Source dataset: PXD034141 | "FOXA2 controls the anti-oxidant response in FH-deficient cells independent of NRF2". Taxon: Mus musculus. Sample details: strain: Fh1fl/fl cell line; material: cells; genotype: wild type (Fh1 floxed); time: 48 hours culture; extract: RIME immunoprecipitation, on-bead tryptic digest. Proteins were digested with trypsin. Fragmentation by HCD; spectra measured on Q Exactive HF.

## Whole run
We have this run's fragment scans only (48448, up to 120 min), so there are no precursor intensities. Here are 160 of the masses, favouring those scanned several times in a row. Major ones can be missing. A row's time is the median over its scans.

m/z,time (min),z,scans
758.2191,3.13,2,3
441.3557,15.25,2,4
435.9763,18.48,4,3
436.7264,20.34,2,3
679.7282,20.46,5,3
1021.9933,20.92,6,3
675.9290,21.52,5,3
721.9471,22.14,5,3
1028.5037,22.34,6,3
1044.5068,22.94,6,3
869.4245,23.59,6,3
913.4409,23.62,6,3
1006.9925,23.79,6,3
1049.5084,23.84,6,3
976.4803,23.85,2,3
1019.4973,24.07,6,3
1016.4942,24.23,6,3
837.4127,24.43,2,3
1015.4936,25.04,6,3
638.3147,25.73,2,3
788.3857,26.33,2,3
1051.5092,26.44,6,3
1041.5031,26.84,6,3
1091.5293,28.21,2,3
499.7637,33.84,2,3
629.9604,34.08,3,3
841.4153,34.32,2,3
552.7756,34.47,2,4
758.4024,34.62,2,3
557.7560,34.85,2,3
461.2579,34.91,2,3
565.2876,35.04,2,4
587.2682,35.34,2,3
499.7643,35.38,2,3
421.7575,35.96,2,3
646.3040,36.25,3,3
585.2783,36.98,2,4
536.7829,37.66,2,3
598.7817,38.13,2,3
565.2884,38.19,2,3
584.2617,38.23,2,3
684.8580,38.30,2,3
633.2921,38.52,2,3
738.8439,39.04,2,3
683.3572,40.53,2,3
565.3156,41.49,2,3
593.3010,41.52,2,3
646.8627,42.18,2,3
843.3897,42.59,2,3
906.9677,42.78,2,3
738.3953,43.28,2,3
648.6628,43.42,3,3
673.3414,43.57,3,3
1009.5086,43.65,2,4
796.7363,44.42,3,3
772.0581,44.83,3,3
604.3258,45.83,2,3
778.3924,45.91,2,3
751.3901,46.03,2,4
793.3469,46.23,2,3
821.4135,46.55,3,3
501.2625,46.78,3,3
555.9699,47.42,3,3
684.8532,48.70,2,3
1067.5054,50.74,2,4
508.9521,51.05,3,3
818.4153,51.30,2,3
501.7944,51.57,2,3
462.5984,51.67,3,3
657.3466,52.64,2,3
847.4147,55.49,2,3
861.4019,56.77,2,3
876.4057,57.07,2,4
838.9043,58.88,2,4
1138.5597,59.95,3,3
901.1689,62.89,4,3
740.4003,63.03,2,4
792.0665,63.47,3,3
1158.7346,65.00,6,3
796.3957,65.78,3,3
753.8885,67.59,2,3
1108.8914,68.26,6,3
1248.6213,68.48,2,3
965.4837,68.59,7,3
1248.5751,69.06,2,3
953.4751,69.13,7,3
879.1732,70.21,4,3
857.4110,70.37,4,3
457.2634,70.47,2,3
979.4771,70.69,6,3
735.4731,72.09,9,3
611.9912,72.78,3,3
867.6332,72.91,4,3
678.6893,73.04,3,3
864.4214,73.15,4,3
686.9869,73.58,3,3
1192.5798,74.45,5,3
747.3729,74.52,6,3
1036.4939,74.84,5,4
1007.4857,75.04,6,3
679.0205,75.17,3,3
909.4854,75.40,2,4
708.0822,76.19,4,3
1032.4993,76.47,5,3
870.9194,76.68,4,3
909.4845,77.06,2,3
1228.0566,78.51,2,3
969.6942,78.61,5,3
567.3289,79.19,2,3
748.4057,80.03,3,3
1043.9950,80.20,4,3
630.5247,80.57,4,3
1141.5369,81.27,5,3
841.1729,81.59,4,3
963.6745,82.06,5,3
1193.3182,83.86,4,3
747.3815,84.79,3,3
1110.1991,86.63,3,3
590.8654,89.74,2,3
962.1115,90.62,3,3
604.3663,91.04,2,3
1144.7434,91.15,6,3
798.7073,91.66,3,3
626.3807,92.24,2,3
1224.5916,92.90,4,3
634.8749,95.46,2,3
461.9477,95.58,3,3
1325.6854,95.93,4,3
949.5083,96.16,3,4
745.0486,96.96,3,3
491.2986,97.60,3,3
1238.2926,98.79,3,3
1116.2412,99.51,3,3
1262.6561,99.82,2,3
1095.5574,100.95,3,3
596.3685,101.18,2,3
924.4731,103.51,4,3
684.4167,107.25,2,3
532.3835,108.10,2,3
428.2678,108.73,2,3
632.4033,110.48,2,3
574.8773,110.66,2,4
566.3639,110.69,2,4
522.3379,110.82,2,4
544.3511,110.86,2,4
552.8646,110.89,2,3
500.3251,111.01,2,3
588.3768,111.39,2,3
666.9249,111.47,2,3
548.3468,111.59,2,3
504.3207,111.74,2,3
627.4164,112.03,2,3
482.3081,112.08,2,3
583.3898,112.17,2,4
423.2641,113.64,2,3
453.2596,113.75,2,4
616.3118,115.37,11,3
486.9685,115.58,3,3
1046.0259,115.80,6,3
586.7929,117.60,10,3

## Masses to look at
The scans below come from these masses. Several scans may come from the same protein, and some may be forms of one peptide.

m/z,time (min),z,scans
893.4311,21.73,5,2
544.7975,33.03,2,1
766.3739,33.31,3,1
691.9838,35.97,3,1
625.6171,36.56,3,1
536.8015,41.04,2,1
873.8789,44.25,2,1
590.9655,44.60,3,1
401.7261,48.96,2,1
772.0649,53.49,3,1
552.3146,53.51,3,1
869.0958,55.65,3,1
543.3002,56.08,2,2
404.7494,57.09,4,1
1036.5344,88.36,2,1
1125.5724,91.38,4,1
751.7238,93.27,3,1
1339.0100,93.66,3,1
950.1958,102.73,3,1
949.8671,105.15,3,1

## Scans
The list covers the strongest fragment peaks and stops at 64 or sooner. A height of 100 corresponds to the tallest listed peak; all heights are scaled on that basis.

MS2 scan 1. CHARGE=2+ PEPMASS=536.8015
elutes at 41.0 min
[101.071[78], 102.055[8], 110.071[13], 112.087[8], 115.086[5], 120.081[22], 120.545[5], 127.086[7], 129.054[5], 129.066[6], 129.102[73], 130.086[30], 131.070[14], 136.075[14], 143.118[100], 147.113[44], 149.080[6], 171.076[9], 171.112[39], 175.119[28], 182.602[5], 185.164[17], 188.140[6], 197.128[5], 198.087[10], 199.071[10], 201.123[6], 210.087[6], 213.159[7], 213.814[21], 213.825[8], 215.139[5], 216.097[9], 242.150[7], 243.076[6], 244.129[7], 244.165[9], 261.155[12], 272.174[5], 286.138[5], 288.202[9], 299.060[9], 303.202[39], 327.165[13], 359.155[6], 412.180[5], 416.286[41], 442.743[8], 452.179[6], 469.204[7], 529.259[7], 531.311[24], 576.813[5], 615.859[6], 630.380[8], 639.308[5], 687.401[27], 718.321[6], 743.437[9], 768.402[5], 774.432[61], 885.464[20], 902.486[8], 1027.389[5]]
Matched peaks: 147.113 = y1 +K, 303.202 = y3 +GV, 416.286 = y4 +I, 531.311 = y5 +D, 630.380 = y6 +V, 687.401 = y7 +G, 774.432 = y8 +S, 902.486 = y9 +Q, 171.112 = b2 +GL, 129.102 = y1-H2O, 130.086 = y1-NH3, 885.464 = y9-NH3, 442.743 = y9-H2O^2, 639.308 = b7-H2O, 143.118 = a2, 198.087 = internal QS-H2O, 216.097 = internal QS, 242.150 = internal LQ, 244.129 = internal SGV, 286.138 = internal DIG, 359.155 = internal SGVD, 101.071 = Imm-Q
Best hit: GLQSGVDIGVK - very strong, 99%
From: Calponin-2 (Cnn2, Q08093)

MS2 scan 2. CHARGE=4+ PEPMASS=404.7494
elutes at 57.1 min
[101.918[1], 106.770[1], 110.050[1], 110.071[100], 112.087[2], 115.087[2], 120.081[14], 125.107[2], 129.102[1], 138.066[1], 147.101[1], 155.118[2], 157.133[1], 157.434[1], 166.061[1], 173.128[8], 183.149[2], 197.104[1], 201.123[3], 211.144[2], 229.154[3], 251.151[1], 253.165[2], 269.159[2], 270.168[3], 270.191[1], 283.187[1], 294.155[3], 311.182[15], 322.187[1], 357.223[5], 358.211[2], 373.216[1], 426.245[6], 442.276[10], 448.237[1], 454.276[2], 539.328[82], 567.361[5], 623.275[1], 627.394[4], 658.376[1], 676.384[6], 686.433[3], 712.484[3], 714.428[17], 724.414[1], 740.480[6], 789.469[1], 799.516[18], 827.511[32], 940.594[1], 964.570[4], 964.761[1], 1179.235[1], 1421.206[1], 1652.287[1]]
Matched peaks: 229.154 = y2 +PL, 442.276 = y4 +GR, 539.328 = y5 +P, 270.168 = y5^2, 676.384 = y6 +H, 789.469 = y7 +L, 201.123 = b2 +LS, 567.361 = b5 +LRP, 827.511 = b7 +IF, 940.594 = b8 +L, 211.144 = y2-H2O, 173.128 = a2, 799.516 = a7, 251.151 = internal LH, 270.191 = internal LR, 311.182 = internal PGR, 357.223 = internal SLR, 358.211 = internal PIF, 448.237 = internal HPGR, 454.276 = internal SLRP, 110.071 = Imm-H, 112.087 = Imm-R-NH3, 120.081 = Imm-F
Best hit: LSLRPIFLHPGRPL - very strong, 98%
From: Protein RRP5 homolog (Pdcd11, Q6NS46)

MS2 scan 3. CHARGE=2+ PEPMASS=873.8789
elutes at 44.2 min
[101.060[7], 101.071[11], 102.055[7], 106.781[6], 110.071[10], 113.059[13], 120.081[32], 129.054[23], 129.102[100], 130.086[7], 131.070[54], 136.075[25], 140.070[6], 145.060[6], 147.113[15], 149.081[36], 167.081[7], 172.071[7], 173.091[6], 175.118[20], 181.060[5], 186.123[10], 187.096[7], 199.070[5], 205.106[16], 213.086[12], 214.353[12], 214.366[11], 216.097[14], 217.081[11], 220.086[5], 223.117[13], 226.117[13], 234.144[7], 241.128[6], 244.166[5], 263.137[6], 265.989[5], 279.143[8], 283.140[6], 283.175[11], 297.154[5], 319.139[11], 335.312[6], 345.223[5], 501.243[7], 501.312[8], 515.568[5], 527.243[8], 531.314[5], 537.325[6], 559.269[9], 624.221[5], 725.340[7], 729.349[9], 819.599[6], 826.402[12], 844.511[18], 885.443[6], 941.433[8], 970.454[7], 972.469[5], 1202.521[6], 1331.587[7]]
Matched peaks: 175.118 = y1 +R, 501.243 = y3 +YY, 729.349 = y5 +EV, 885.443 = y7 +GV, 972.469 = y8 +S, 1202.521 = y10 +DD, 145.060 = b2 +SG, 216.097 = b3 +A, 102.055 = Imm-E, 136.075 = Imm-Y
Best hit: SGAAEEDDSGVEVYYR - strong, 90%
From: Protein RRP5 homolog (Pdcd11, Q6NS46)

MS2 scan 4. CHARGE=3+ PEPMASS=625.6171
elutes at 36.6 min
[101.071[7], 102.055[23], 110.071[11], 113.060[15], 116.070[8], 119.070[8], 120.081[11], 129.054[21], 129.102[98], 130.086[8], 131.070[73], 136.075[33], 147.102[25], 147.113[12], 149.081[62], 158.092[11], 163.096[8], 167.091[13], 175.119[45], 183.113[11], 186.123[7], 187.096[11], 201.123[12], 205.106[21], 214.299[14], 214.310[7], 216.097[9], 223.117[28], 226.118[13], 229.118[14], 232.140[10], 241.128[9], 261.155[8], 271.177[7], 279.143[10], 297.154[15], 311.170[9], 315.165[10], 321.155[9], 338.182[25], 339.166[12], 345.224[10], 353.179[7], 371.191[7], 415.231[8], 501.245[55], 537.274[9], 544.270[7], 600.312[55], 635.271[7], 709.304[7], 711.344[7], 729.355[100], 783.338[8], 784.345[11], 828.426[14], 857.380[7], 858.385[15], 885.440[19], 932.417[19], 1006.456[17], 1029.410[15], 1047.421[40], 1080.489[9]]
Against scan 3, the neutral mass is about 128.09 Da heavier. The peaks in common include that scan's y1, y3, y5 and y7.
Matched peaks: 175.119 = y1 +R, 338.182 = y2 +Y, 501.245 = y3 +Y, 600.312 = y4 +V, 729.355 = y5 +E, 828.426 = y6 +V, 885.440 = y7 +G, 415.231 = b5, 544.270 = b6 +E, 1047.421 = b11, 158.092 = y1-NH3, 321.155 = y2-NH3, 711.344 = y5-H2O, 1029.410 = b11-H2O, 216.097 = internal SGA, 102.055 = Imm-E, 136.075 = Imm-Y
Best hit: KSGAAEEDDSGVEVYYR - very strong, 99%
From: Protein RRP5 homolog (Pdcd11, Q6NS46)

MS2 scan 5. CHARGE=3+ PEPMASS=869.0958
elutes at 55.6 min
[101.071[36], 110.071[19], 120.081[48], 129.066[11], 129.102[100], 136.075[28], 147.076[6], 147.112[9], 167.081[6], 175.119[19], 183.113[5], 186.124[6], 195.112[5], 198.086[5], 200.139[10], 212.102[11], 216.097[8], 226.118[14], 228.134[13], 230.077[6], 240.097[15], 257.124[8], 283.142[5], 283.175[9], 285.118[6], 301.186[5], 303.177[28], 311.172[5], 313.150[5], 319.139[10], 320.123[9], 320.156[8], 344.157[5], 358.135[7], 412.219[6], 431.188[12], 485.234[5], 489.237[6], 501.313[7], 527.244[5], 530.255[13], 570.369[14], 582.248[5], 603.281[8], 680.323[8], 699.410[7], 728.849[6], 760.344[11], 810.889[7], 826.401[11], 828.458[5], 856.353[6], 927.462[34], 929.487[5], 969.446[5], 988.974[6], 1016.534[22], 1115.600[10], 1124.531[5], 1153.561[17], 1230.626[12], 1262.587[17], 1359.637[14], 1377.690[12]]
Matched peaks: 175.119 = y1 +R, 570.369 = y5, 699.410 = y6 +E, 828.458 = y7 +E, 929.487 = y8 +T, 1016.534 = y9 +S, 1115.600 = y10 +V, 1230.626 = y11 +D, 1377.690 = y12 +F, 988.974 = y17^2, 431.188 = b4, 530.255 = b5 +V, 200.139 = y3-NH3^2, 285.118 = b3-H2O, 147.076 = a2, 344.157 = internal SQQ, 358.135 = internal QDN, 101.071 = Imm-Q, 120.081 = Imm-F
Best hit: SSQQVVEQDNLFDVSTEEGPIKR - very strong, 99%
From: Protein RRP5 homolog (Pdcd11, Q6NS46)

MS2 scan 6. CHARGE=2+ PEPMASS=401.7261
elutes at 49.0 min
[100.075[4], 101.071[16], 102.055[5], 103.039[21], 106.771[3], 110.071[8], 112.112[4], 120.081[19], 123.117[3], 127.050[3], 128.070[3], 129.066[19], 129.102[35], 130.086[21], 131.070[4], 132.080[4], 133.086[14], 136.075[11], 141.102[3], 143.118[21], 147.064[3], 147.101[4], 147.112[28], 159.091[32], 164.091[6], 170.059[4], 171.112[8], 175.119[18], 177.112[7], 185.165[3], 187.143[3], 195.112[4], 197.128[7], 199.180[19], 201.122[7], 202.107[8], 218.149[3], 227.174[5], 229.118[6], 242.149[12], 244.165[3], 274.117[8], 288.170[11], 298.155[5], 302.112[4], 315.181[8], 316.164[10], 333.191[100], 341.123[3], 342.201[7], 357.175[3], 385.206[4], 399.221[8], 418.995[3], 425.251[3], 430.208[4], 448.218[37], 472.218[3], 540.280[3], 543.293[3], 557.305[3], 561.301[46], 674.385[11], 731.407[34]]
Matched peaks: 147.112 = y1 +K, 333.191 = y2 +W, 448.218 = y3 +D, 561.301 = y4 +I, 674.385 = y5 +L, 731.407 = y6 +G, 129.066 = b2 +AG, 242.149 = b3 +L, 129.102 = y1-H2O, 130.086 = y1-NH3, 315.181 = y2-H2O, 316.164 = y2-NH3, 430.208 = y3-H2O, 543.293 = y4-H2O, 101.071 = a2, 143.118 = internal GL-CO, 171.112 = internal GL, 199.180 = internal LI-CO, 201.122 = internal ID-CO, 227.174 = internal LI, 229.118 = internal ID, 274.117 = internal DW-CO, 302.112 = internal DW, 342.201 = internal LID, 399.221 = internal GLID, 159.091 = Imm-W
Best hit: AGLIDWK - very strong, 99%
From: Periplakin (Ppl, Q9R269)

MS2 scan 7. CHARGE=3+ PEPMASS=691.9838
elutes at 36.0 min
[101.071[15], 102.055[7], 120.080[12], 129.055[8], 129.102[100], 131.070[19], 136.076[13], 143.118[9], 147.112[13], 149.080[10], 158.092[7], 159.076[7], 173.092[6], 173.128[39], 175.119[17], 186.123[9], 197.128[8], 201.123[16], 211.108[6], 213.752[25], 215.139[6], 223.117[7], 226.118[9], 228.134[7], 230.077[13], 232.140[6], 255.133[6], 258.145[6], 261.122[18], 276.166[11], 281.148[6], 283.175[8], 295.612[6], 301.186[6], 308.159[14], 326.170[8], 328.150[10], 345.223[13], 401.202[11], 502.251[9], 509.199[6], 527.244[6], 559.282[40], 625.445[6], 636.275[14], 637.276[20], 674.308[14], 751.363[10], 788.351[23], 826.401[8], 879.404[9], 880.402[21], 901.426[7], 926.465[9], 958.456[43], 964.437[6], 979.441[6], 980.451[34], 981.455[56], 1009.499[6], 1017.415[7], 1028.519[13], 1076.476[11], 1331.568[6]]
Matched peaks: 175.119 = y1 +R, 276.166 = y2 +T, 559.282 = y5 +GPE, 674.308 = y6 +D, 788.351 = y7 +N, 958.456 = y9 +GL, 201.123 = b2 +TV, 258.145 = b3 +G, 1017.415 = b12, 158.092 = y1-NH3, 173.128 = a2, 328.150 = internal PET, 101.071 = Imm-Q, 102.055 = Imm-E
Best hit: TVGSGSGDQGGNVGLNDGPETR - strong, 90%
From: Nucleolar MIF4G domain-containing protein 1 (Nom1, Q3UFM5)

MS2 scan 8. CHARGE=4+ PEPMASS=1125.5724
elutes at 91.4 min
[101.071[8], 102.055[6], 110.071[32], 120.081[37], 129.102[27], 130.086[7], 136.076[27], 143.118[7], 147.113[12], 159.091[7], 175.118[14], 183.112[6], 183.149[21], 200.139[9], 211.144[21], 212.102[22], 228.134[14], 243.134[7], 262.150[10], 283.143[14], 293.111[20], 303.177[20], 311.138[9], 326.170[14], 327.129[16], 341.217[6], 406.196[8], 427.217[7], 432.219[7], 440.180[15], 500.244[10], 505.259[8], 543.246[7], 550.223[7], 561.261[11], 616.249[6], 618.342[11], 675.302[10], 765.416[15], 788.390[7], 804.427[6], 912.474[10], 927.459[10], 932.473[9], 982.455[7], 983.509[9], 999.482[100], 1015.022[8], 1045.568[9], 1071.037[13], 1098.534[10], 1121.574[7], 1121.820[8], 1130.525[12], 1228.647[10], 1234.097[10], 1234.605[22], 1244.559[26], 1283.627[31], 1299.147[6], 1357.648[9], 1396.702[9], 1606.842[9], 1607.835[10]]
Matched peaks: 147.113 = y1 +K, 505.259 = y4 +EQT, 618.342 = y5 +L, 765.416 = y6 +F, 912.474 = y7 +F, 983.509 = y8 +A, 1098.534 = y9 +D, 1283.627 = y11 +GQ, 1396.702 = y12 +I, 1606.842 = y14 +PL, 200.139 = b2 +AK, 1071.037 = b18^2, 1234.097 = b21^2 +PDN, 129.102 = y1-H2O, 130.086 = y1-NH3, 183.112 = b2-NH3, 326.170 = internal PLD, 327.129 = internal NPD, 427.217 = internal PLDT, 101.071 = Imm-Q, 102.055 = Imm-E, 120.081 = Imm-F, 136.076 = Imm-Y, 159.091 = Imm-W, 1234.605 = b21^2 13C, 1607.835 = y14 13C
Best hit: AKPGPQDIIERPFYDLWNPDNPLDTPLIGQDAFFLEQTK - strong, 90%
From: Ribosome biogenesis protein NOP53 (Nop53, Q8BK35)

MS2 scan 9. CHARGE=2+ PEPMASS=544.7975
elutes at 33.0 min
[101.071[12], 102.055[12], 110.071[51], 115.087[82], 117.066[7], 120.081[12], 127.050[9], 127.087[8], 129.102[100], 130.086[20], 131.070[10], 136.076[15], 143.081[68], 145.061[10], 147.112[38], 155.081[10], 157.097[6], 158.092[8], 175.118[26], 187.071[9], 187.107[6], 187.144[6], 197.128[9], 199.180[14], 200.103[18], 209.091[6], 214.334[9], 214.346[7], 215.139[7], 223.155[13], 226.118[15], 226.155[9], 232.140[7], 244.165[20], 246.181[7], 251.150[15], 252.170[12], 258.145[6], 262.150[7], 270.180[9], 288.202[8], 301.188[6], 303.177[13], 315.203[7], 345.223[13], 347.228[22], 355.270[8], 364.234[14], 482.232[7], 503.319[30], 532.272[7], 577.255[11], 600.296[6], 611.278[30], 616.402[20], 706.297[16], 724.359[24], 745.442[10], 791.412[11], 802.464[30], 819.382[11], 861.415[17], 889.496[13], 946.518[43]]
Matched peaks: 147.112 = y1 +K, 246.181 = y2 +V, 347.228 = y3 +T, 503.319 = y5 +GV, 616.402 = y6 +L, 745.442 = y7 +E, 802.464 = y8 +G, 889.496 = y9 +S, 946.518 = y10 +G, 143.081 = b2 +AA, 200.103 = b3 +G, 129.102 = y1-H2O, 130.086 = y1-NH3, 724.359 = b9-H2O, 115.087 = a2, 258.145 = internal GVT, 270.180 = internal LGV, 102.055 = Imm-E
Best hit: AAGSGELGVTVK - very strong, 99%
From: Filamin-B (Flnb, Q80X90)

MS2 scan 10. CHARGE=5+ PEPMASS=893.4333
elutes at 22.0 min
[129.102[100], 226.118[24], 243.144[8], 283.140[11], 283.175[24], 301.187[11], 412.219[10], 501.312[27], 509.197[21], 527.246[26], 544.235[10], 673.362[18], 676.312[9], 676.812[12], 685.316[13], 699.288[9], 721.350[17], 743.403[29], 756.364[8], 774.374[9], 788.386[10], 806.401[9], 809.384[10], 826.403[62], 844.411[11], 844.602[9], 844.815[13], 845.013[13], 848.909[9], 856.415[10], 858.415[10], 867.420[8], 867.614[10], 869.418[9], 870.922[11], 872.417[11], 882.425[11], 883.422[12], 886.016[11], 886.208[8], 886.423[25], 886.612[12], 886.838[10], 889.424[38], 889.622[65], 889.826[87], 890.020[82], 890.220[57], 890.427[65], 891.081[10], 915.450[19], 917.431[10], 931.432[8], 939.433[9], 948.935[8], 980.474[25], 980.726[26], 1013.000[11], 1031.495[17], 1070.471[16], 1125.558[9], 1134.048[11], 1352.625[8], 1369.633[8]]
Matched peaks: no assignments
Best hit: unassigned

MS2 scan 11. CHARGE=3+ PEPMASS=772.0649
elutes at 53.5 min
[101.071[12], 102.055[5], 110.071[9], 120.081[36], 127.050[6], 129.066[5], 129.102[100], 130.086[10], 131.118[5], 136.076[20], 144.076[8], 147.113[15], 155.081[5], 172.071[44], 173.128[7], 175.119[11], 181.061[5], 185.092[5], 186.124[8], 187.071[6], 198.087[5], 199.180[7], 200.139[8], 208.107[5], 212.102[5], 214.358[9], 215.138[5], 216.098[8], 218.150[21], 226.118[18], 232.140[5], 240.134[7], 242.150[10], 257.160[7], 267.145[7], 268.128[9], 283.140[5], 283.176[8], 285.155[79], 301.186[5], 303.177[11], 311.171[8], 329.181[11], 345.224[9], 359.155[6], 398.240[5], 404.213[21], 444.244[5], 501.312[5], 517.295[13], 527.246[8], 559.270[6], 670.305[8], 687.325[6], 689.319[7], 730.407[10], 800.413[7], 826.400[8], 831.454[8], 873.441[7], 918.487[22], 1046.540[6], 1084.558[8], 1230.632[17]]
Matched peaks: 147.113 = y1 +K, 218.150 = y2 +A, 404.213 = y4 +GE, 517.295 = y5 +L, 730.407 = y7 +NV, 831.454 = y8 +T, 918.487 = y9 +S, 1046.540 = y10 +Q, 1230.632 = y12 +PS, 172.071 = b2 +NG, 285.155 = b3 +L, 398.240 = b4 +I, 1084.558 = b10, 129.102 = y1-H2O, 130.086 = y1-NH3, 200.139 = y2-H2O, 329.181 = y3-H2O, 267.145 = b3-H2O, 268.128 = b3-NH3, 144.076 = a2, 257.160 = a3, 185.092 = internal PS, 187.071 = internal GE, 198.087 = internal QS-H2O, 216.098 = internal QS, 242.150 = internal IQ, 359.155 = internal KDD, 444.244 = internal SLKD, 101.071 = Imm-Q, 102.055 = Imm-E
Best hit: NGLIQSLKDDPSQSTNVLGEAK - moderate, 75%

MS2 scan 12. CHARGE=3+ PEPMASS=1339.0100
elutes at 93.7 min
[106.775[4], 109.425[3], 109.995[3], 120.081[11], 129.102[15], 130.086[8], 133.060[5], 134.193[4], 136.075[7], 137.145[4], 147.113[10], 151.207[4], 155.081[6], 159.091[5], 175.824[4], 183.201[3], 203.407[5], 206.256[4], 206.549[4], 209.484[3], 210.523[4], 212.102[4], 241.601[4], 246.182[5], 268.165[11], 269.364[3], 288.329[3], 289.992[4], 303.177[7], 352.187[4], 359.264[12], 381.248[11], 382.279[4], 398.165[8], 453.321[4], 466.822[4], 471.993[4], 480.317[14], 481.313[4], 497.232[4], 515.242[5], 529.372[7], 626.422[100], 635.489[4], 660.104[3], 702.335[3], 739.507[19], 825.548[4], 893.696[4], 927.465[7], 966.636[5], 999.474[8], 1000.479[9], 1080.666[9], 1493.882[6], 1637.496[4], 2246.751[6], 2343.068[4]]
Matched peaks: 147.113 = y1 +K, 246.182 = y2 +V, 359.264 = y3 +L, 529.372 = y5 +GL, 626.422 = y6 +P, 739.507 = y7 +L, 966.636 = y9 +NL, 1080.666 = y10 +N, 1493.882 = y13 +WNL, 515.242 = b6, 129.102 = y1-H2O, 130.086 = y1-NH3, 398.165 = b5-H2O, 497.232 = b6-H2O, 155.081 = internal PG, 268.165 = internal LPG, 381.248 = internal LLPG, 480.317 = internal PGLLV, 120.081 = Imm-F, 159.091 = Imm-W
Best hit: SN(deam)GGVVSLSVEHSEVSSAFATEEQSWNLNNLLPGLLVK via the M+2 peak - strong, 90%
From: Protein RRP5 homolog (Pdcd11, Q6NS46)

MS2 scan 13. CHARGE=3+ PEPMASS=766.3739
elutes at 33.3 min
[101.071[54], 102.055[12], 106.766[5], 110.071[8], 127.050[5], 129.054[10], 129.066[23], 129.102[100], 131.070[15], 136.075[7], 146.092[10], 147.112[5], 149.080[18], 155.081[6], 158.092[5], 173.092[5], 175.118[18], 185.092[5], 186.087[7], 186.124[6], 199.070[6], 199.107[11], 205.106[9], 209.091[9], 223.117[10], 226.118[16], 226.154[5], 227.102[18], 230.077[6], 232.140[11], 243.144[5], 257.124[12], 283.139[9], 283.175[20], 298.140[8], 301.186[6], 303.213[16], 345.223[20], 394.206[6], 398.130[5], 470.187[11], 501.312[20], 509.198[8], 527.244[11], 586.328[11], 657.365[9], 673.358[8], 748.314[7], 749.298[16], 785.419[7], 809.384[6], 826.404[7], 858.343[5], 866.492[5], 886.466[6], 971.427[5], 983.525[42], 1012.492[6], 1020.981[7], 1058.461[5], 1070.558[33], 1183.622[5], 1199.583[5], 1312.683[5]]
Matched peaks: 175.118 = y1 +R, 303.213 = y2 +K, 586.328 = y5 +GPE, 657.365 = y6 +A, 785.419 = y8 +GA, 886.466 = y9 +T, 983.525 = y10 +P, 1070.558 = y11 +S, 1183.622 = y12 +I, 1312.683 = y13 +E, 1020.981 = y21^2, 129.066 = b2 +AG, 257.124 = b3 +Q, 158.092 = y1-NH3, 1012.492 = y21-NH3^2, 101.071 = a2, 226.118 = internal AGP, 230.077 = internal GDG, 283.139 = internal GQP, 298.140 = internal PEA, 470.187 = internal PEAGD, 102.055 = Imm-E
Best hit: AGQPEAGDGTTEISPTGAAGPEKR - very strong, 99%
From: Ribosome biogenesis protein NOP53 (Nop53, Q8BK35)

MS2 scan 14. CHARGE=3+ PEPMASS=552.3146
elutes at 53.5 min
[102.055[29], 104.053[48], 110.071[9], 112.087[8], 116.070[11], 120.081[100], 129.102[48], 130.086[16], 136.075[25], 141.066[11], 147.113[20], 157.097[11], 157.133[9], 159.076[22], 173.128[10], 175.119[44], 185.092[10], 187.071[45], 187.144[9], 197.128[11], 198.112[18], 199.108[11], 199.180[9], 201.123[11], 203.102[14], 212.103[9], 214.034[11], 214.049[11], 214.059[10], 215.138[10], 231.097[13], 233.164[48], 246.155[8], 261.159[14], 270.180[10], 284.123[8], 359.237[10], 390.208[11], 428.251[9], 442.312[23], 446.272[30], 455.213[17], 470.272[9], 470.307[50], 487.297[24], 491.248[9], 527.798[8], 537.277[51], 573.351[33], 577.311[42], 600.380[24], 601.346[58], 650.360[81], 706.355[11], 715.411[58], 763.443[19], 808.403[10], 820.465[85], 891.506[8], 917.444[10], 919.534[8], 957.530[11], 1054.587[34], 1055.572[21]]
Matched peaks: 175.119 = y1 +R, 246.155 = y2 +A, 359.237 = y3 +L, 487.297 = y4 +Q, 600.380 = y5 +I, 715.411 = y6 +D, 957.530 = y7 +K(glut), 1054.587 = y8 +P, 527.798 = y8^2, 470.307 = b4, 601.346 = b5 +M, 470.272 = y4-NH3, 120.081 = b2-NH3^2, 442.312 = a4, 573.351 = a5, 455.213 = internal PK(glut)D, 104.053 = Imm-M, 112.087 = Imm-R-NH3
Best hit: RVTIMPK(glut)DIQLAR - strong, 90%
From: Histone H3.3 (H3-3a, P84244) (or a close relative)

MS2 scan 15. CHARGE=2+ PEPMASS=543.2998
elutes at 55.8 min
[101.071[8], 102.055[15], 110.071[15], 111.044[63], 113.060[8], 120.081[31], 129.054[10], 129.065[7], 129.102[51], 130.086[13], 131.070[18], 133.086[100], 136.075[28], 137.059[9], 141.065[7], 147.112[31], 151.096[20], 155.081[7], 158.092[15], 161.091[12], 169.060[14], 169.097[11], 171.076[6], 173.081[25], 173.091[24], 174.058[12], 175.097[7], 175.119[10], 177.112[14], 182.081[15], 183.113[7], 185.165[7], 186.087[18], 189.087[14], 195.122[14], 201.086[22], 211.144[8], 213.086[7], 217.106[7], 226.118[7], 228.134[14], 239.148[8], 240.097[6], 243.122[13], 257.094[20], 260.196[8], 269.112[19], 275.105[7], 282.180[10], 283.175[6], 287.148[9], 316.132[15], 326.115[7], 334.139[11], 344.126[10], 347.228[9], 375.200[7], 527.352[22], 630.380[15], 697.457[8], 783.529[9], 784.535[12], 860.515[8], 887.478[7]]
Matched peaks: no assignments
Best hit: unassigned

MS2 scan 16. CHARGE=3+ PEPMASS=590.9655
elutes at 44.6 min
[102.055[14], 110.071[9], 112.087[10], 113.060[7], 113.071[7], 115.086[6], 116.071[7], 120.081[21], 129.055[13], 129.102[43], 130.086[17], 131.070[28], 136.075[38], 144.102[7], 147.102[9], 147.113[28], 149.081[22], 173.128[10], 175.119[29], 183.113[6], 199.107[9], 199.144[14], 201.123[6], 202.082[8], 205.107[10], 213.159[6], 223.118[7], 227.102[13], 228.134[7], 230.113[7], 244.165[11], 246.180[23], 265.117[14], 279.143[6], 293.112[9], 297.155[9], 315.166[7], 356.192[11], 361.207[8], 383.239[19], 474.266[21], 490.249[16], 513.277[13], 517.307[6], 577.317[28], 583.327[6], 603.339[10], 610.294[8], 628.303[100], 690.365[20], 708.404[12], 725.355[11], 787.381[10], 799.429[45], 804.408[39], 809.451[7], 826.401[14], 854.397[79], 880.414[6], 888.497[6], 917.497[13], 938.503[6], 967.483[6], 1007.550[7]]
Matched peaks: 147.113 = y1 +K, 246.180 = y2 +V, 361.207 = y3 +D, 490.249 = y4 +E, 603.339 = y5 +I, 690.365 = y6 +S, 804.408 = y7 +N, 917.497 = y8 +I, 513.277 = b4, 628.303 = b5 +D, 725.355 = b6 +P, 854.397 = b7 +E, 967.483 = b8 +I, 129.102 = y1-H2O, 130.086 = y1-NH3, 787.381 = y7-NH3, 610.294 = b5-H2O, 826.401 = a7, 297.155 = internal INS-H2O, 315.166 = internal INS, 102.055 = Imm-E, 112.087 = Imm-R-NH3
Best hit: NRIEDPEINSIEDVK - very strong, 99%
From: Protein RRP5 homolog (Pdcd11, Q6NS46)

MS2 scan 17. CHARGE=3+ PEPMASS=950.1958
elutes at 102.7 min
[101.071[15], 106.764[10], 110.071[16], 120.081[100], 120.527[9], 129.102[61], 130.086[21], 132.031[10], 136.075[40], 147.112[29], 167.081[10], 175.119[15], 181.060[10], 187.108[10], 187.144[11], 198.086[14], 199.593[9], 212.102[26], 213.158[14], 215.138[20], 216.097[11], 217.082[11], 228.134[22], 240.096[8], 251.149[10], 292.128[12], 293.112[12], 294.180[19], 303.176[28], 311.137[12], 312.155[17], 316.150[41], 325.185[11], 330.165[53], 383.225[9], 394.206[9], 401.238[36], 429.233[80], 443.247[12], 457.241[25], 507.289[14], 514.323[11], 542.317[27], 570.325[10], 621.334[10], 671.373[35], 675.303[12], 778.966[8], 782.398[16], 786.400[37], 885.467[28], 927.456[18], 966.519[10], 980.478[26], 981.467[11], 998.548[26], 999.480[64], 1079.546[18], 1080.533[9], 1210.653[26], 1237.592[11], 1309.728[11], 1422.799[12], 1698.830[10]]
Matched peaks: 147.112 = y1 +K, 294.180 = y2 +F, 457.241 = y3 +Y, 570.325 = y4 +I, 671.373 = y5 +T, 786.400 = y6 +N(deam), 885.467 = y7 +V, 998.548 = y8 +L, 215.138 = b2 +IT, 330.165 = b3 +D, 429.233 = b4 +V, 542.317 = b5 +I, 129.102 = y1-H2O, 130.086 = y1-NH3, 312.155 = b3-H2O, 187.144 = a2, 401.238 = a4, 514.323 = a5, 213.158 = internal VI, 217.082 = internal TD, 228.134 = internal IN, 311.137 = internal YF, 316.150 = internal TDV, 394.206 = internal PPQA, 507.289 = internal PPQAI, 621.334 = internal PPQAIN, 101.071 = Imm-Q, 120.081 = Imm-F, 136.075 = Imm-Y
Best hit: ITDVIPPQAINEFTVLVLVN(deam)TIYFK - very strong, 99%
From: Antithrombin-III (SERPINC1, P41361, Bos taurus), a common contaminant

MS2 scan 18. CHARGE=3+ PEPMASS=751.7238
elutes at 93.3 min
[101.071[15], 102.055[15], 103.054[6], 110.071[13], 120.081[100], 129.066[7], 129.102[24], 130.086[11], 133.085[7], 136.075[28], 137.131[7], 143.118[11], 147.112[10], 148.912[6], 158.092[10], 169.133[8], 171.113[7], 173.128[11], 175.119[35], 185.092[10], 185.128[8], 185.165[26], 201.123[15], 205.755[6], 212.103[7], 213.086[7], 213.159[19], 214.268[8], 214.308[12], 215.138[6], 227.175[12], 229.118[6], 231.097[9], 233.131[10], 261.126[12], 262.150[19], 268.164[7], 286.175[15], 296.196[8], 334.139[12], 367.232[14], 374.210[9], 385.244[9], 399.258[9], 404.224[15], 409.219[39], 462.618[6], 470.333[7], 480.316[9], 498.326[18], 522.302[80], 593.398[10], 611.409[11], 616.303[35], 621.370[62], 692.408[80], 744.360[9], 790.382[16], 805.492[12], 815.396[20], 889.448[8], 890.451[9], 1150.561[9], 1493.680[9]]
Matched peaks: 175.119 = y1 +R, 262.150 = y2 +S, 409.219 = y3 +F, 522.302 = y4 +I, 621.370 = y5 +V, 692.408 = y6 +A, 805.492 = y7 +L, 1150.561 = y10 +DDD, 213.159 = b2 +VL, 385.244 = b4 +TA, 498.326 = b5 +L, 611.409 = b6 +L, 158.092 = y1-NH3, 296.196 = b3-H2O, 367.232 = b4-H2O, 480.316 = b5-H2O, 593.398 = b6-H2O, 185.165 = a2, 470.333 = a5, 143.118 = internal AV-CO, 171.113 = internal AV, 185.128 = internal AL, 201.123 = internal DL-CO, 213.086 = internal ET-H2O, 215.138 = internal LT, 227.175 = internal LL, 229.118 = internal DL, 231.097 = internal ET, 268.164 = internal LTA-H2O, 286.175 = internal LTA, 399.258 = internal LTAL, 102.055 = Imm-E, 120.081 = Imm-F
Best hit: VLTALLMETEDDDLAVIFSR via the M+2 peak - very strong, 99%
From: Nucleolar MIF4G domain-containing protein 1 (Nom1, Q3UFM5)

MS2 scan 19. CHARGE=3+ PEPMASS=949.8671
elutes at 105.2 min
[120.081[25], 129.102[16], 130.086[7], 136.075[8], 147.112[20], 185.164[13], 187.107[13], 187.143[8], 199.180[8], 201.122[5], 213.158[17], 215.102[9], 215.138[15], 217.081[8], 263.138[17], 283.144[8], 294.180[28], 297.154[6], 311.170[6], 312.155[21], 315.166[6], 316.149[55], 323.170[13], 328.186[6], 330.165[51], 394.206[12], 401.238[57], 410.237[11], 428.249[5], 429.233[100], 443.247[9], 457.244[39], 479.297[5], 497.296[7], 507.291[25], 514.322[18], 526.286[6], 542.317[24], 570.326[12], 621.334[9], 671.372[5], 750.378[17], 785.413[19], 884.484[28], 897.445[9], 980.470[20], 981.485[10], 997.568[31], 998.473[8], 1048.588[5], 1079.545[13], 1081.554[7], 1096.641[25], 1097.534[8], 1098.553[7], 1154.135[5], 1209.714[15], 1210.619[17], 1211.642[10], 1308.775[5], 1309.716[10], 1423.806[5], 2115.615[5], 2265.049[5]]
Against scan 17, this peptide measures about 0.99 Da lighter. Shared peaks include scan 17's b3, b4, b5, y1, y2, y3, y4 and y5. Shifted by that mass: scan 17's y6 to 785.413, y7 to 884.484, y8 to 997.568.
Matched peaks: 147.112 = y1 +K, 294.180 = y2 +F, 457.244 = y3 +Y, 570.326 = y4 +I, 671.372 = y5 +T, 785.413 = y6 +N, 884.484 = y7 +V, 997.568 = y8 +L, 1096.641 = y9 +V, 1209.714 = y10 +L, 1308.775 = y11 +V, 215.138 = b2 +IT, 330.165 = b3 +D, 429.233 = b4 +V, 542.317 = b5 +I, 129.102 = y1-H2O, 130.086 = y1-NH3, 312.155 = b3-H2O, 187.143 = a2, 401.238 = a4, 514.322 = a5, 185.164 = internal VI-CO, 187.107 = internal DV-CO, 201.122 = internal TV, 213.158 = internal VI, 215.102 = internal DV, 217.081 = internal TD, 297.154 = internal PQA, 315.166 = internal VNT, 316.149 = internal TDV, 323.170 = internal PPQ, 328.186 = internal DVI, 394.206 = internal PPQA, 410.237 = internal PQAI, 428.249 = internal LVNT, 507.291 = internal PPQAI, 621.334 = internal PPQAIN, 120.081 = Imm-F, 136.075 = Imm-Y
Best hit: ITDVIPPQAINEFTVLVLVNTIYFK - very strong, 99%
From: Antithrombin-III (SERPINC1, P41361, Bos taurus), a common contaminant

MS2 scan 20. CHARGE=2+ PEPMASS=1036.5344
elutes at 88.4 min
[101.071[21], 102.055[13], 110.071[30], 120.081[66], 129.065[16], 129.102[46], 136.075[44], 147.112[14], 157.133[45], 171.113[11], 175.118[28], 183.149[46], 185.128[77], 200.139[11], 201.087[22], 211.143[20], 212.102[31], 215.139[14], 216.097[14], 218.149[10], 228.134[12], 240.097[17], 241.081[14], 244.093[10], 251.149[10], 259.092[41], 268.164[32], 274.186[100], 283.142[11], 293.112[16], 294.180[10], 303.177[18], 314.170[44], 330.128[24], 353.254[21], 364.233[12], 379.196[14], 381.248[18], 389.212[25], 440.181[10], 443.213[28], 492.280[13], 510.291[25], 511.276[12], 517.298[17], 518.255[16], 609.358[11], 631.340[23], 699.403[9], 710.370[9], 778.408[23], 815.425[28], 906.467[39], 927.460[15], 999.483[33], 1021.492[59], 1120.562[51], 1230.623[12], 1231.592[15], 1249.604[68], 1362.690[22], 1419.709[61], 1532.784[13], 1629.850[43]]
Matched peaks: 175.118 = y1 +R, 274.186 = y2 +V, 389.212 = y3 +D, 518.255 = y4 +E, 631.340 = y5 +L, 778.408 = y6 +F, 906.467 = y7 +Q, 1021.492 = y8 +D, 1120.562 = y9 +V, 1249.604 = y10 +E, 1362.690 = y11 +L, 1419.709 = y12 +G, 1532.784 = y13 +L, 1629.850 = y14 +P, 815.425 = y14^2, 185.128 = b2 +LA, 314.170 = b3 +E, 443.213 = b4 +E, 710.370 = b7 +PLG, 1231.592 = y10-H2O, 157.133 = a2, 171.113 = internal LG, 183.149 = internal PL-CO, 201.087 = internal AE, 211.143 = internal PL, 216.097 = internal DQ-CO, 241.081 = internal EE-H2O, 244.093 = internal DQ, 259.092 = internal EE, 268.164 = internal PLG, 330.128 = internal AEE, 381.248 = internal PLGL, 510.291 = internal PLGLE, 609.358 = internal PLGLEV, 101.071 = Imm-Q, 102.055 = Imm-E, 120.081 = Imm-F
Best hit: LAEEPLGLEVDQFLEDVR - very strong, 99%
From: Ribosome biogenesis protein NOP53 (Nop53, Q8BK35)

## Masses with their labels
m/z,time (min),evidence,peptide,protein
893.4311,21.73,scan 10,unassigned,-
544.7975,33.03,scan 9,AAGSGELGVTVK,Flnb
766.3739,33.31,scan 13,AGQPEAGDGTTEISPTGAAGPEKR,Nop53
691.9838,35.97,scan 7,TVGSGSGDQGGNVGLNDGPETR,Nom1
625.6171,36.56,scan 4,KSGAAEEDDSGVEVYYR,Pdcd11
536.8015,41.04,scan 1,GLQSGVDIGVK,Cnn2
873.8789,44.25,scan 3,SGAAEEDDSGVEVYYR,Pdcd11
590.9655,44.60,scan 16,NRIEDPEINSIEDVK,Pdcd11
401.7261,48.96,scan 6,AGLIDWK,Ppl
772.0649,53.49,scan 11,NGLIQSLKDDPSQSTNVLGEAK (uncertain),-
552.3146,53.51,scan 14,RVTIMPK(glut)DIQLAR,H3-3a (or a close relative)
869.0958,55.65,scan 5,SSQQVVEQDNLFDVSTEEGPIKR,Pdcd11
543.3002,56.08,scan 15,unassigned,-
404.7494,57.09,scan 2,LSLRPIFLHPGRPL,Pdcd11
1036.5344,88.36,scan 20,LAEEPLGLEVDQFLEDVR,Nop53
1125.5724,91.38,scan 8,AKPGPQDIIERPFYDLWNPDNPLDTPLIGQDAFFLEQTK,Nop53
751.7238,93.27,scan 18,VLTALLMETEDDDLAVIFSR via the M+2 peak,Nom1
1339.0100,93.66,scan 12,SN(deam)GGVVSLSVEHSEVSSAFATEEQSWNLNNLLPGLLVK via the M+2 peak,Pdcd11
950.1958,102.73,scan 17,ITDVIPPQAINEFTVLVLVN(deam)TIYFK,"SERPINC1 of Bos taurus, a contaminant"
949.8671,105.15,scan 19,ITDVIPPQAINEFTVLVLVNTIYFK,"SERPINC1 of Bos taurus, a contaminant"

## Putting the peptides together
- Scans 2, 3, 4, 5, 12 and 16: 6 peptides of Protein RRP5 homolog (Pdcd11, Q6NS46). These scans cover residues 22-44, 248-285, 343-356, 1319-1333 and 1481-1497 of its 1862 residues.
- Scans 7 and 18: 2 peptides of Nucleolar MIF4G domain-containing protein 1 (Nom1, Q3UFM5). These scans cover residues 101-122 and 778-797 of its 854 residues.
- Scans 8, 13 and 20: 3 peptides of Ribosome biogenesis protein NOP53 (Nop53, Q8BK35). These scans cover residues 51-68, 180-218 and 316-339 of its 484 residues.